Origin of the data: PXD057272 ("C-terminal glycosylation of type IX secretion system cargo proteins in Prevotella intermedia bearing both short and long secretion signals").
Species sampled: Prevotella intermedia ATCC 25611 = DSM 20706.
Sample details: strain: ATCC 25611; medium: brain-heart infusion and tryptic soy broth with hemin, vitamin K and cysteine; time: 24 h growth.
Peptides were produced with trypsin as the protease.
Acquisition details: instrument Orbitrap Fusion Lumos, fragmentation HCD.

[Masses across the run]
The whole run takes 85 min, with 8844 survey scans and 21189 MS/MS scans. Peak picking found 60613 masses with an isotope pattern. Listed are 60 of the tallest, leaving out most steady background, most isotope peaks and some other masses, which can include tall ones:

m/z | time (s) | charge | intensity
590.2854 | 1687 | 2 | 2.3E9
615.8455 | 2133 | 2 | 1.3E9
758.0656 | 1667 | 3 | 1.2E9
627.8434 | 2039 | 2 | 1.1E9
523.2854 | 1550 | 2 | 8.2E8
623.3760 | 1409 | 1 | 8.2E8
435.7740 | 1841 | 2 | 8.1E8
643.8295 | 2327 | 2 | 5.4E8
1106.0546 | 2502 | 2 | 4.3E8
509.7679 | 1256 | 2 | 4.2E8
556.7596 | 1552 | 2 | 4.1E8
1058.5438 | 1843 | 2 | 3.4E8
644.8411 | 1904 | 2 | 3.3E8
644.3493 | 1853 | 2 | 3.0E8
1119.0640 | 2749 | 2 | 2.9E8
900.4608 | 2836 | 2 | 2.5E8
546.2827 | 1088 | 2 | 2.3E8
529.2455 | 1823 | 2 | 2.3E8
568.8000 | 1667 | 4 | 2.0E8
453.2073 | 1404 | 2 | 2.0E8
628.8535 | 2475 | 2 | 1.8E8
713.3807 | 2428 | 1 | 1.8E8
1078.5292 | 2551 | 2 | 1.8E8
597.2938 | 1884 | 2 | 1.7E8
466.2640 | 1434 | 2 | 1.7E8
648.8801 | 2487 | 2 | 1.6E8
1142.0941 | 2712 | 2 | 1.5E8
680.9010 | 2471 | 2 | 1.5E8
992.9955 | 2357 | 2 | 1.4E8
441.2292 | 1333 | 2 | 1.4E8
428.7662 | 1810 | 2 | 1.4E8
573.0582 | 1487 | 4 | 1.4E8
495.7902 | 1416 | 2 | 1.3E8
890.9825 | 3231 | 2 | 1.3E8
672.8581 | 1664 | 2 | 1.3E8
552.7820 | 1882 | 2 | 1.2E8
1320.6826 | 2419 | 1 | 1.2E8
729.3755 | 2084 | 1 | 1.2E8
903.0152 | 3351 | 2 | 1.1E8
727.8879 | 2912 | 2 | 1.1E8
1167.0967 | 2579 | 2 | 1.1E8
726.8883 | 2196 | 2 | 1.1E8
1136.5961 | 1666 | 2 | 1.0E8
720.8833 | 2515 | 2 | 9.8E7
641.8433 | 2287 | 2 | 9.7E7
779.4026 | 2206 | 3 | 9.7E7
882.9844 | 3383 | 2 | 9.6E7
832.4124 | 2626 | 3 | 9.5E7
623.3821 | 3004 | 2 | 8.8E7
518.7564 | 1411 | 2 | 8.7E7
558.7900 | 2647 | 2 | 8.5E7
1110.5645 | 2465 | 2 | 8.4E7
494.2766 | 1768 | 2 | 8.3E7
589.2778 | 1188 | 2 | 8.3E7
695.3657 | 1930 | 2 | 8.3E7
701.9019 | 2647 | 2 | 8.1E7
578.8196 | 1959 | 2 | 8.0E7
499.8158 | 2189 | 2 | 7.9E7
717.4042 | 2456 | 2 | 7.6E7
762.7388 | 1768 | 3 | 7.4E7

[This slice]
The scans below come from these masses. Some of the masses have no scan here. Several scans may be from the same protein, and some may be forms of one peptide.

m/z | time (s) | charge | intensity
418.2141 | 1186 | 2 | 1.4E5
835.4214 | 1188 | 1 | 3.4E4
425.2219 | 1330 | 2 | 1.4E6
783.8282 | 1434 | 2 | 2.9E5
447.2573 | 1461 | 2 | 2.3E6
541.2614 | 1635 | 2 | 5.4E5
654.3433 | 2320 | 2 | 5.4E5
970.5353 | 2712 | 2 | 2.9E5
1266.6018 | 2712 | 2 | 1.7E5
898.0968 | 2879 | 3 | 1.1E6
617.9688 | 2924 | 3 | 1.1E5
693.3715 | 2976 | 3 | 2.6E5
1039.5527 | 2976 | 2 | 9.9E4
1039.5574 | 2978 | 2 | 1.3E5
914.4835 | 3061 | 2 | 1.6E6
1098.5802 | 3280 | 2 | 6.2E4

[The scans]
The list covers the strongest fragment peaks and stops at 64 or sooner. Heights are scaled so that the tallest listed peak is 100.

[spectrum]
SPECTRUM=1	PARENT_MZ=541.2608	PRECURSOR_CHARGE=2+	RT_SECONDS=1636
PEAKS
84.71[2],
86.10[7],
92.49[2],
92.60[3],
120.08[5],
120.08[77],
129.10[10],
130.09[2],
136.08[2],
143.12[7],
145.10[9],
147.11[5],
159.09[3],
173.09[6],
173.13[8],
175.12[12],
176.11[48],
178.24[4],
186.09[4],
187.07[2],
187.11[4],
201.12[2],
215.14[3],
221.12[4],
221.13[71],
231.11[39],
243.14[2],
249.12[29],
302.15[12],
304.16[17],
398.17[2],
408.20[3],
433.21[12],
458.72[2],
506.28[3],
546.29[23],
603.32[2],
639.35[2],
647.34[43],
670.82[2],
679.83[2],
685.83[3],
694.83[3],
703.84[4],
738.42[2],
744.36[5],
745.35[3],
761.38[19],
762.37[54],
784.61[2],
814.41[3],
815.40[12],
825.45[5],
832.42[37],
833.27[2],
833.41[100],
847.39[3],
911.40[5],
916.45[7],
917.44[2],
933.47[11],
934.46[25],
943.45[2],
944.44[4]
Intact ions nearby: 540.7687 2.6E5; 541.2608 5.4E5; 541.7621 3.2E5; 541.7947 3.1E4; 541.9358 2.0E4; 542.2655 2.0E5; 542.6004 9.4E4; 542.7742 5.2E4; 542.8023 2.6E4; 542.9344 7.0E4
Likeliest peptide: FTAN(+0.98)TIEER
Chance of being right: 0.99
Not ruled out: -
Matched peaks:
ion	m/z
y1	175.12
y2	304.16
y3	433.21
y4	546.29
y5	647.34
y6	762.37
y7	833.41
y8	934.46
b2	249.12
y6-H2O	744.36
y6-NH3	745.35
y7-H2O	815.40
y7-H2O(2+)	408.20
y8-H2O	916.45
y8-H2O(2+)	458.72
b2-H2O	231.11
b3-H2O	302.15
a2	221.13
internal TA-CO	145.10
internal TA	173.09
internal AN(+0.98)	187.07
internal TI	215.14
internal IE	243.14
imm L/I	86.10
imm F	120.08

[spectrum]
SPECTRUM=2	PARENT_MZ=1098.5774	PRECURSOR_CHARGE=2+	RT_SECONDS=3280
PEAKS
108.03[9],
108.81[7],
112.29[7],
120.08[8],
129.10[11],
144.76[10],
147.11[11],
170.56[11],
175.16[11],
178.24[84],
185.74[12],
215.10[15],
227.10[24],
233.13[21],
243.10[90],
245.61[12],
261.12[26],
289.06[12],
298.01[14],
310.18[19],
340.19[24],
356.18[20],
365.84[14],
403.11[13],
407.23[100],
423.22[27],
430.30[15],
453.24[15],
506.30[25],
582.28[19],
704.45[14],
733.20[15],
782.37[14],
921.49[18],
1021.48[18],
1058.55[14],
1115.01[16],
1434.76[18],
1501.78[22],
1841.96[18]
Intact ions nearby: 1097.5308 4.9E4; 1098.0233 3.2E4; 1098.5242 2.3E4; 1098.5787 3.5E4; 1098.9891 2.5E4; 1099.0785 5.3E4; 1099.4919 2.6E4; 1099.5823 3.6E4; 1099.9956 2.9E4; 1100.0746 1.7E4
Likeliest peptide: (+26.02)-TDLPEITVDKEFLYVPYK
Chance of being right: 0.85
Not ruled out: -
Matched peaks:
ion	m/z
y1	147.11
y2	310.18
y3	407.23
y4	506.30
y8	1058.55
y12	1501.78
b2	243.10
b3	356.18
b4	453.24
b5	582.28
y1-H2O	129.10
a2	215.10
internal PE	227.10
internal PY-CO	233.13
internal PY	261.12
internal LPE	340.19
imm F	120.08

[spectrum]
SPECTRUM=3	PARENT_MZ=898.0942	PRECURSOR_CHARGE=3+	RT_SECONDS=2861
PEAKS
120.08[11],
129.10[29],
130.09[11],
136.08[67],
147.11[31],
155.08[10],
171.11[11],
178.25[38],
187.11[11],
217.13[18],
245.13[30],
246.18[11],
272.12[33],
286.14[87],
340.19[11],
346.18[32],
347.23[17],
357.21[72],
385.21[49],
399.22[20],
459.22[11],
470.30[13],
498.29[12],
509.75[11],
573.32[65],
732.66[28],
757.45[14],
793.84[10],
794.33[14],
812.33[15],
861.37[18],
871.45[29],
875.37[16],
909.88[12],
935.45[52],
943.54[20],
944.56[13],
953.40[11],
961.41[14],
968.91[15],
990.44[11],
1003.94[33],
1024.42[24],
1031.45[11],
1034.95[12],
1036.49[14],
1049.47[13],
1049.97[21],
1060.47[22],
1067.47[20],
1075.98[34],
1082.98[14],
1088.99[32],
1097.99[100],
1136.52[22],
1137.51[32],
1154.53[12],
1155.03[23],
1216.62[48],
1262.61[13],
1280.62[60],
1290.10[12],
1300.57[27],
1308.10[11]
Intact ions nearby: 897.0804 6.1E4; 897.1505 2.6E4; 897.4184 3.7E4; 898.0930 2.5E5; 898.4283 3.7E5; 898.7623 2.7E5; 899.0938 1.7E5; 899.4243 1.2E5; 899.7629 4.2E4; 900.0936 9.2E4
Likeliest peptide: IGDMLPTSSN(-17.03)SAYEHYSVAIPETVK
Chance of being right: 0.35
Not ruled out: -
Matched peaks:
ion	m/z
y1	147.11
y2	246.18
y3	347.23
y5	573.32
y7	757.45
y9	943.54
y24(2+)	1290.10
b2	171.11
b3	286.14
b15(2+)	793.84
b16(2+)	875.37
b19(2+)	1003.94
b20(2+)	1060.47
y1-H2O	129.10
y1-NH3	130.09
b17-H2O(2+)	909.88
internal IPE	340.19
internal LPTS	399.22
imm Y	136.08
b15(2+) 13C	794.33

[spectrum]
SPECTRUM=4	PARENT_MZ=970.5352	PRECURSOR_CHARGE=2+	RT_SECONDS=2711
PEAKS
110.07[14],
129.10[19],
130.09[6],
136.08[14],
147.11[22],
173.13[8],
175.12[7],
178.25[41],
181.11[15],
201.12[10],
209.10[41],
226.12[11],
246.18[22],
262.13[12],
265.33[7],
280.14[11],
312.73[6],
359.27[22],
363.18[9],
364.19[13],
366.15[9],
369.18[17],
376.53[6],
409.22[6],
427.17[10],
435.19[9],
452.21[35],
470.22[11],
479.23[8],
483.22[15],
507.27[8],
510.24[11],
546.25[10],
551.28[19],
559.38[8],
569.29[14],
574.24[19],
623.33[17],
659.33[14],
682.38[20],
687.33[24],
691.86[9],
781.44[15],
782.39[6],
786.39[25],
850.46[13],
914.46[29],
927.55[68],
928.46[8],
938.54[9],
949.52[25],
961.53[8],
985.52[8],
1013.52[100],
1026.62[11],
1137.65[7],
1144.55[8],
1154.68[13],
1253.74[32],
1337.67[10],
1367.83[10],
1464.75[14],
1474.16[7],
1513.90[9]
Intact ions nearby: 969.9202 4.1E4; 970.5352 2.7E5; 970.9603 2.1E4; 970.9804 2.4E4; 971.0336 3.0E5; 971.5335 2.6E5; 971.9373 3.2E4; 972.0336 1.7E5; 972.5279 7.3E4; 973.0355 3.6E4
Likeliest peptide: HAAM(+15.99)FIVQVPGAE(+14.02)TVIVK
Chance of being right: 0.85
Not ruled out: -
Matched peaks:
ion	m/z
y1	147.11
y2	246.18
y3	359.27
y5	559.38
y9	927.55
y10	1026.62
y11	1154.68
y12	1253.74
y14	1513.90
b2	209.10
b3	280.14
b4	427.17
b5	574.24
b6	687.33
b7	786.39
b8	914.46
b9	1013.52
b9(2+)	507.27
y1-H2O	129.10
y1-NH3	130.09
y11-NH3	1137.65
b3-H2O	262.13
b4-CH4SO	363.18
b5-CH4SO	510.24
b6-CH4SO	623.33
b8-CH4SO	850.46
b9-CH4SO	949.52
a2	181.11
a5	546.25
a6	659.33
a9	985.52
precursor-CH4SO(2+)	938.54
precursor-H2O(2+)	961.53
internal TV-CO	173.13
internal TV	201.12
internal PGA	226.12
internal AM(+15.99)F	366.15
internal PGAE(+14.02)	369.18
internal PGAE(+14.02)T	470.22
internal AM(+15.99)FI	479.23
internal PGAE(+14.02)TV	569.29
imm H	110.07

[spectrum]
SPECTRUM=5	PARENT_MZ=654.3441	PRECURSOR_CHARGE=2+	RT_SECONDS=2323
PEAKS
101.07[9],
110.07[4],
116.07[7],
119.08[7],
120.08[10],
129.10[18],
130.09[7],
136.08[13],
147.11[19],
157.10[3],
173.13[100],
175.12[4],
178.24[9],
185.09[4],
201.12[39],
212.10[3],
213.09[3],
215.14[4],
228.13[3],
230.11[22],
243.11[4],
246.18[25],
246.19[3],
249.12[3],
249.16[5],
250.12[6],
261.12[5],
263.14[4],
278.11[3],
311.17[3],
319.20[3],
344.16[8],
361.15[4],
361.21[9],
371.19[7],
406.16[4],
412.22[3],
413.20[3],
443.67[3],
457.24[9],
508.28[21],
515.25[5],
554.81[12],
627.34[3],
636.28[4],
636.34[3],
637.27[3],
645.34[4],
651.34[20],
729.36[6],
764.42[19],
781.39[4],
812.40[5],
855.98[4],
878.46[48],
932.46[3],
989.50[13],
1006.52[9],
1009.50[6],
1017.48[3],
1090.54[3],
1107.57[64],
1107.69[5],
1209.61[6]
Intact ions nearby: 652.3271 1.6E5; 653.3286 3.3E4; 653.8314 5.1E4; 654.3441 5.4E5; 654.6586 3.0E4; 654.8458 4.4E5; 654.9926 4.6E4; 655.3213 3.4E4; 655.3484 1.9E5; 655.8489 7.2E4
Likeliest peptide: TVTQNLE(+14.02)FDVK
Chance of being right: 0.90
Not ruled out: -
Matched peaks:
ion	m/z
y1	147.11
y2	246.18
y3	361.21
y4	508.28
y5	651.34
y6	764.42
y7	878.46
y8	1006.52
y9	1107.57
b2	201.12
y1-H2O	129.10
y1-NH3	130.09
y8-NH3	989.50
y9-NH3	1090.54
b4-H2O	412.22
b4-NH3	413.20
a2	173.13
precursor-H2O(2+)	645.34
internal TQ-H2O	212.10
internal NL	228.13
internal TQ	230.11
internal QN	243.11
internal TQN	344.16
internal NLE(+14.02)	371.19
internal E(+14.02)FD	406.16
internal TQNL	457.24
imm Q	101.07
imm F	120.08

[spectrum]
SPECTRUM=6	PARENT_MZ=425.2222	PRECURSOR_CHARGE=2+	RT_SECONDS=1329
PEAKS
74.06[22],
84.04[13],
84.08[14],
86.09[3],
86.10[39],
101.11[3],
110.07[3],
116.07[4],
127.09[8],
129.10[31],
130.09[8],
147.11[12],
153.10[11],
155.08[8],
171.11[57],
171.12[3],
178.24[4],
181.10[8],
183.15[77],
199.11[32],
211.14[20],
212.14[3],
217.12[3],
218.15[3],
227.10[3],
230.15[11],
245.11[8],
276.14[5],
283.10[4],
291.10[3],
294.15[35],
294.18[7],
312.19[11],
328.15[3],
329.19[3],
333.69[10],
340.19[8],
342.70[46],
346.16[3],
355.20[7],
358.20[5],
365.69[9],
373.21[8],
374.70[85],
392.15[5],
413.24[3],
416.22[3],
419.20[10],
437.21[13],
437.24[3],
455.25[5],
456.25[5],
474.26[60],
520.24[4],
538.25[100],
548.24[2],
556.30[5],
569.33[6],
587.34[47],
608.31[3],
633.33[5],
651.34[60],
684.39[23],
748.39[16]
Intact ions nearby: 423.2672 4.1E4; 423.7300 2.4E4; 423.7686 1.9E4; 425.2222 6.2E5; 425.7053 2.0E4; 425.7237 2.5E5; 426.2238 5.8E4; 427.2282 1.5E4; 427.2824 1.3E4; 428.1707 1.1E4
Likeliest peptide: TPITE(+14.02)M(+15.99)K
Chance of being right: 0.90
Not ruled out: -
Matched peaks:
ion	m/z
y1	147.11
y2	294.15
y3	437.21
y4	538.25
y5	651.34
y6	748.39
y6(2+)	374.70
b2	199.11
b3	312.19
b4	413.24
b5	556.30
y1-H2O	129.10
y1-NH3	130.09
y2-CH4SO	230.15
y2-H2O	276.14
y3-CH4SO	373.21
y3-H2O	419.20
y4-CH4SO	474.26
y4-H2O	520.24
y5-CH4SO	587.34
y5-H2O	633.33
y6-CH4SO	684.39
y6-CH4SO(2+)	342.70
y6-H2O(2+)	365.69
b2-H2O	181.10
b3-H2O	294.18
a1	74.06
a2	171.11
precursor-H2O(2+)	416.22
internal PI-CO	183.15
internal PI	211.14
internal TE(+14.02)-CO	217.12
internal TE(+14.02)-H2O	227.10
internal TE(+14.02)	245.11
internal E(+14.02)M(+15.99)	291.10
internal ITE(+14.02)-H2O	340.19
internal ITE(+14.02)	358.20
internal TE(+14.02)M(+15.99)	392.15
internal PITE(+14.02)	455.25
imm K-NH3	84.08
imm L/I	86.10
imm K	101.11

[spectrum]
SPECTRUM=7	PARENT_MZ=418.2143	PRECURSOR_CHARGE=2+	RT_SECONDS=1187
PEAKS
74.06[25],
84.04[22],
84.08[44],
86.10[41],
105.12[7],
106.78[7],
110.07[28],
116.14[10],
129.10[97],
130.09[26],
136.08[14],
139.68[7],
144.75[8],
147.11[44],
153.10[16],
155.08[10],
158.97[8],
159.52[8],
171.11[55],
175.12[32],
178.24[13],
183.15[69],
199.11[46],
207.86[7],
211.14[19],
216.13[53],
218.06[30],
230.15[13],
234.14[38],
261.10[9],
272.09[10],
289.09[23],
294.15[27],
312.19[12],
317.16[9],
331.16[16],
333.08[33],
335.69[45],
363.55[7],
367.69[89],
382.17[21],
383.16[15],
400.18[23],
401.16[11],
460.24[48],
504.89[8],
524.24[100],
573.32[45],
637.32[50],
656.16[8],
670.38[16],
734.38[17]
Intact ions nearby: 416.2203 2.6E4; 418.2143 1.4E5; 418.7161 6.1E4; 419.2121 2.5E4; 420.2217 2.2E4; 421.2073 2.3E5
Compared with scan 6, the neutral mass is about 14.02 Da lighter. The peaks in common include that scan's b2, b3, y1 and y2. Moved by the same mass, divided by the ion's charge: scan 6's y4 to 524.24, y5 to 637.32, y6 to 734.38, y6(2+) to 367.69.
Likeliest peptide: TPITEM(+15.99)K
Chance of being right: 0.99
Not ruled out: -
Matched peaks:
ion	m/z
y1	147.11
y2	294.15
y4	524.24
y5	637.32
y6	734.38
y6(2+)	367.69
b2	199.11
b3	312.19
y1-H2O	129.10
y1-NH3	130.09
y2-CH4SO	230.15
y4-CH4SO	460.24
y5-CH4SO	573.32
y6-CH4SO	670.38
y6-CH4SO(2+)	335.69
a1	74.06
a2	171.11
imm E-H2O	84.04
imm K-NH3	84.08
imm L/I	86.10

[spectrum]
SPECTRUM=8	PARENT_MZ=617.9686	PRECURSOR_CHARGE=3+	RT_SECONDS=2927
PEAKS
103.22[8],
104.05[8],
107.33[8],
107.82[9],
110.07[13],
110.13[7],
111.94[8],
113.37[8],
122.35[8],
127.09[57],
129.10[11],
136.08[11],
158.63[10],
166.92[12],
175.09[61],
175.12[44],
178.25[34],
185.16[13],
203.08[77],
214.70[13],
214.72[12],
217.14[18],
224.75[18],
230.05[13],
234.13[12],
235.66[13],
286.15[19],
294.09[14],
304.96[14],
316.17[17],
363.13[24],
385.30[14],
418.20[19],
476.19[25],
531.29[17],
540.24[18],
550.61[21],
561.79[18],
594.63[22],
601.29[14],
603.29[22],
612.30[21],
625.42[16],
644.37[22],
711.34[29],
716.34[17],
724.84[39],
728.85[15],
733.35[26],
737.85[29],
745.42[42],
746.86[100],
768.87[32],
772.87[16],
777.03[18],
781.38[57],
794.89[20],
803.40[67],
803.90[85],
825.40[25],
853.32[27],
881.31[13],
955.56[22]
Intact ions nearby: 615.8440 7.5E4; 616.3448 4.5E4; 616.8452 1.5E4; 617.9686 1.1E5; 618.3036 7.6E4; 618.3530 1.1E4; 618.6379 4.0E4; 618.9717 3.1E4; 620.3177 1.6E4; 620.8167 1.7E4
Likeliest peptide: AMIANADATPLTLLNER plus a calcium ion in place of two protons (+37.947 Da), site not determined
Chance of being right: 0.90
Not ruled out: -
Matched peaks:
ion	m/z
y1	175.12
y3	418.20
y4	531.29
y5	644.37
y6	745.42
y8	955.56
y13(2+)	733.35
y14(2+)	768.87
y15(2+)	825.40
y15(3+)	550.61
b2	203.08
b3	316.17
y2-H2O	286.15
y13-NH3(2+)	724.84
a2	175.09
precursor-NH3(3+)	612.30
imm M	104.05

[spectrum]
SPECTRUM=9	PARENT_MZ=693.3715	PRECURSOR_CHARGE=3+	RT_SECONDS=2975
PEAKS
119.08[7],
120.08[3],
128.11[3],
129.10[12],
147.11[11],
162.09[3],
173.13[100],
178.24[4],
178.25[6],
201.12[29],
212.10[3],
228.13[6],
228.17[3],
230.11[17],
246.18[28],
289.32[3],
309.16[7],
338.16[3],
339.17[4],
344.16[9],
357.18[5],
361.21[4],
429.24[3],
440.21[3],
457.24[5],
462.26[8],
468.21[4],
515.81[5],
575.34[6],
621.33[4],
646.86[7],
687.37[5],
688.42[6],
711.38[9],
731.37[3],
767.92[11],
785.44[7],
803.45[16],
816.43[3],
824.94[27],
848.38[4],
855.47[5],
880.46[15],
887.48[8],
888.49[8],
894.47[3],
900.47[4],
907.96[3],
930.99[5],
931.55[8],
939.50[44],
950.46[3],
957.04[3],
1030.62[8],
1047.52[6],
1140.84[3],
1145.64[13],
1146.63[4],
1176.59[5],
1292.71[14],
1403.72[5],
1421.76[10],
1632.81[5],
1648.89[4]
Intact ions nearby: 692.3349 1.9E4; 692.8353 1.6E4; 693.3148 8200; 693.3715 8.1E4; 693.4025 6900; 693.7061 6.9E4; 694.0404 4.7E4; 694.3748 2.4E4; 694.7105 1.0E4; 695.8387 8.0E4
Compared with scan 5, the neutral mass is about 770.42 Da heavier. The peaks in common include that scan's b2, y1, y2 and y3. Moved by the same mass: scan 5's y5 to 1421.76 (y12 here), y7 to 1648.89 (y14 here).
Likeliest peptide: TVTQNLEFDVKDIITDVK
Chance of being right: 0.99
Not ruled out: -
Matched peaks:
ion	m/z
y1	147.11
y2	246.18
y3	361.21
y4	462.26
y5	575.34
y6	688.42
y7	803.45
y8	931.55
y9	1030.62
y9(2+)	515.81
y10	1145.64
y11	1292.71
y11(2+)	646.86
y12	1421.76
y12(2+)	711.38
y13(2+)	767.92
y14	1648.89
y14(2+)	824.94
y16(2+)	939.50
b2	201.12
y1-H2O	129.10
y2-H2O	228.17
y7-H2O	785.44
y14-NH3(2+)	816.43
y15-NH3(2+)	880.46
y16-NH3(2+)	930.99
b16-H2O(2+)	907.96
a2	173.13
precursor-H2O(3+)	687.37
internal TQ-H2O	212.10
internal NL	228.13
internal TQ	230.11
internal NLE-H2O	339.17
internal TQN	344.16
internal NLE	357.18
internal TQNL	457.24
imm F	120.08

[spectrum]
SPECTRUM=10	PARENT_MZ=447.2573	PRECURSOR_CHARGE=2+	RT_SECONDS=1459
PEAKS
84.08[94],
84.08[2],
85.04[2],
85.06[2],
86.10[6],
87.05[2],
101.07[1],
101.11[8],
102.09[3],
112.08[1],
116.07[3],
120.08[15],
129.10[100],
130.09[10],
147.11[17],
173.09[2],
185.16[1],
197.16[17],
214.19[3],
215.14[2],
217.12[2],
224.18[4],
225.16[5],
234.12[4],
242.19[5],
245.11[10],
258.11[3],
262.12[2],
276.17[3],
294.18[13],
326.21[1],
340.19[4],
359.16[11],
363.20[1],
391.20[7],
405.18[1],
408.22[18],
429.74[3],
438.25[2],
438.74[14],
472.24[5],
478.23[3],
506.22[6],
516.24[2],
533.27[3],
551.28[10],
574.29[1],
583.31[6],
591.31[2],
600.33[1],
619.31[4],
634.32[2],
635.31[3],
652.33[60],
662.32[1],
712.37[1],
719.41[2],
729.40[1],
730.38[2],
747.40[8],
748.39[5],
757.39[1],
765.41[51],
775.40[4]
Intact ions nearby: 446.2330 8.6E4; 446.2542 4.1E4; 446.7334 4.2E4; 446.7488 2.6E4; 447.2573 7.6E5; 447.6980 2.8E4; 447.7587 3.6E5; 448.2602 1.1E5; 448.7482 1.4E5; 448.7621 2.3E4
Likeliest peptide: KLTE(+14.02)NFK
Chance of being right: 0.90
Not ruled out: -
Matched peaks:
ion	m/z
y1	147.11
y2	294.18
y3	408.22
y4	551.28
y5	652.33
y6	765.41
b2	242.19
b5	600.33
b6	747.40
y1-H2O	129.10
y1-NH3	130.09
y2-H2O	276.17
y3-NH3	391.20
y4-H2O	533.27
y5-H2O	634.32
y5-NH3	635.31
b2-H2O	224.18
b2-NH3	225.16
b3-NH3	326.21
b5-NH3	583.31
b6-H2O	729.40
b6-NH3	730.38
a1	101.11
a2	214.19
a6	719.41
precursor-H2O(2+)	438.25
precursor-NH3(2+)	438.74
internal LT	215.14
internal TE(+14.02)-CO	217.12
internal NF-CO	234.12
internal TE(+14.02)	245.11
internal E(+14.02)N	258.11
internal NF	262.12
internal TE(+14.02)N	359.16
internal E(+14.02)NF	405.18
internal LTE(+14.02)N	472.24
internal TE(+14.02)NF	506.22
imm K-NH3	84.08
imm L/I	86.10
imm N	87.05
imm F	120.08

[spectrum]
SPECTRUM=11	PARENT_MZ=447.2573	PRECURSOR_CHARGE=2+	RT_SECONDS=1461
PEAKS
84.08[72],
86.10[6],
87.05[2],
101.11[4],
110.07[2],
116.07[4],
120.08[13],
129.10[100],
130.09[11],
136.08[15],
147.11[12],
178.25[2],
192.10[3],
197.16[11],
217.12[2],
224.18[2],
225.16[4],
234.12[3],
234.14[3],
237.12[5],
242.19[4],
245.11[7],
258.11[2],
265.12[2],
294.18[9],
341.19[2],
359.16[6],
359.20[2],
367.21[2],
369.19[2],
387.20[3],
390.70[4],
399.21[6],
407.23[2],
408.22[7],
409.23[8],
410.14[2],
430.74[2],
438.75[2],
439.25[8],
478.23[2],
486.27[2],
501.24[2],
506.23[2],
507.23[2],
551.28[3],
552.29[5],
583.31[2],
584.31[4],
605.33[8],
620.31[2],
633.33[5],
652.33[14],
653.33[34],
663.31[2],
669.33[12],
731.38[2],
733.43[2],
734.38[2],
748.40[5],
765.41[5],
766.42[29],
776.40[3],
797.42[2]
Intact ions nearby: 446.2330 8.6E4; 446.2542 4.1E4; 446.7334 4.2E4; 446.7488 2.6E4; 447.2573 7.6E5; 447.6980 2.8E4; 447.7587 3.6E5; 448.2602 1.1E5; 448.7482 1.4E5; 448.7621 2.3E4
The same precursor as scan 10 and at about the same time. Shared peaks include that scan's b2, y1, y2, y3, y4, y5 and y6.
Likeliest peptide: KLTE(+14.02)NFK
Chance of being right: 0.90
Not ruled out: -
Matched peaks:
ion	m/z
y1	147.11
y2	294.18
y3	408.22
y4	551.28
y5	652.33
y6	765.41
b2	242.19
y1-H2O	129.10
y1-NH3	130.09
b2-H2O	224.18
b2-NH3	225.16
b5-NH3	583.31
a1	101.11
imm K-NH3	84.08
imm L/I	86.10
imm N	87.05
imm F	120.08

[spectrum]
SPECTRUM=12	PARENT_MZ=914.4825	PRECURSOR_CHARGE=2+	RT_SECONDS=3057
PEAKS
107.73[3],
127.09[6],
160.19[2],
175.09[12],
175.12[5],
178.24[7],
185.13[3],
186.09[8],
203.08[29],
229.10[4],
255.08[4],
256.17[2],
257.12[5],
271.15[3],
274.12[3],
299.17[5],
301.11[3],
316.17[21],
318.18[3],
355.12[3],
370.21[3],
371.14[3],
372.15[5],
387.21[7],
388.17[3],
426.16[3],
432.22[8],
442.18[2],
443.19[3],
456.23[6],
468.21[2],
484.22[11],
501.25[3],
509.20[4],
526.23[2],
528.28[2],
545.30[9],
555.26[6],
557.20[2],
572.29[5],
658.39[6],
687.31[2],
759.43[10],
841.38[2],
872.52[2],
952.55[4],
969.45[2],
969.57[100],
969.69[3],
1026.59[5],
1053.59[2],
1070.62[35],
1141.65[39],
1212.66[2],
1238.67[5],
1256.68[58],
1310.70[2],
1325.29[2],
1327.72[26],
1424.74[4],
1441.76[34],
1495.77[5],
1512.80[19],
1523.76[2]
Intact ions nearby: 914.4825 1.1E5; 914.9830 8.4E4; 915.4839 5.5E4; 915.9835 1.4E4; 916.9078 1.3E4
Relative to scan 8, this peptide measures about 23.93 Da lighter. The peaks in common include scan 8's b2, b3 and y1.
Likeliest peptide: AMIANADATPLTLLNE(+14.02)R
Chance of being right: 0.90
Not ruled out: -
Matched peaks:
ion	m/z
y1	175.12
y2	318.18
y3	432.22
y4	545.30
y5	658.39
y6	759.43
y7	872.52
y8	969.57
y9	1070.62
y10	1141.65
y11	1256.68
y12	1327.72
y13	1441.76
y14	1512.80
b2	203.08
b3	316.17
b4	387.21
b5	501.25
b6	572.29
b7	687.31
y4-NH3	528.28
y8-NH3	952.55
y9-NH3	1053.59
y11-H2O	1238.67
y12-NH3	1310.70
y13-NH3	1424.74
y14-NH3	1495.77
b5-NH3	484.22
b6-NH3	555.26
b9-H2O	841.38
a2	175.09
internal IA	185.13
internal AN	186.09
internal ANA	257.12
internal IAN	299.17
internal NAD	301.11
internal IANA	370.21
internal ANAD	372.15

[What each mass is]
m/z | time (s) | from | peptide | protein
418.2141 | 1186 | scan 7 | TPITEM(+15.99)K | a variant or close relative of T9SS C-terminal target domain-containing protein (A0AAD1F6E1)
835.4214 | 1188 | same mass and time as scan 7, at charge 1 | TPITEM(+15.99)K | a variant or close relative of T9SS C-terminal target domain-containing protein (A0AAD1F6E1)
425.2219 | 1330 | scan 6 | TPITE(+14.02)M(+15.99)K | a variant or close relative of T9SS C-terminal target domain-containing protein (A0AAD1F6E1)
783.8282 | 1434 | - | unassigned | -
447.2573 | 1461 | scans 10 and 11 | KLTE(+14.02)NFK | T9SS C-terminal target domain-containing protein (A0AAD1F6E1)
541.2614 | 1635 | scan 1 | FTAN(+0.98)TIEER | a variant or close relative of T9SS C-terminal target domain-containing protein (A0AAD1F6E1)
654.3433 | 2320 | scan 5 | TVTQNLE(+14.02)FDVK | a variant or close relative of T9SS C-terminal target domain-containing protein (A0AAD1F6E1)
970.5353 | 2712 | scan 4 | HAAM(+15.99)FIVQVPGAE(+14.02)TVIVK | a variant or close relative of T9SS C-terminal target domain-containing protein (A0AAD1F6E1)
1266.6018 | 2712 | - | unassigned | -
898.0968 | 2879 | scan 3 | IGDMLPTSSN(-17.03)SAYEHYSVAIPETVK (only a guess) | a variant or close relative of T9SS C-terminal target domain-containing protein (A0AAD1F6E1), if the peptide is right
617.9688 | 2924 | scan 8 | AMIANADATPLTLLNER and a calcium ion in place of two protons (+37.947 Da), position not fixed by the fragments | a variant or close relative of T9SS C-terminal target domain-containing protein (A0AAD1F6E1)
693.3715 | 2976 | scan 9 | TVTQNLEFDVKDIITDVK | a variant or close relative of T9SS C-terminal target domain-containing protein (A0AAD1F6E1)
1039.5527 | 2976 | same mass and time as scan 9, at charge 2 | TVTQNLEFDVKDIITDVK | a variant or close relative of T9SS C-terminal target domain-containing protein (A0AAD1F6E1)
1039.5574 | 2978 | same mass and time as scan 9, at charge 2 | TVTQNLEFDVKDIITDVK | a variant or close relative of T9SS C-terminal target domain-containing protein (A0AAD1F6E1)
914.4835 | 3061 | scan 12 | AMIANADATPLTLLNE(+14.02)R | a variant or close relative of T9SS C-terminal target domain-containing protein (A0AAD1F6E1)
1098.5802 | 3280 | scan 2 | (+26.02)-TDLPEITVDKEFLYVPYK | a variant or close relative of T9SS C-terminal target domain-containing protein (A0AAD1F6E1)

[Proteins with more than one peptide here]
- Scans 1, 2, 4, 5, 6, 7, 8, 9, 10, 11 and 12: 8 peptides of T9SS C-terminal target domain-containing protein (PI172_0392, A0AAD1F6E1) or of its close relatives. Scan 3 may belong here too.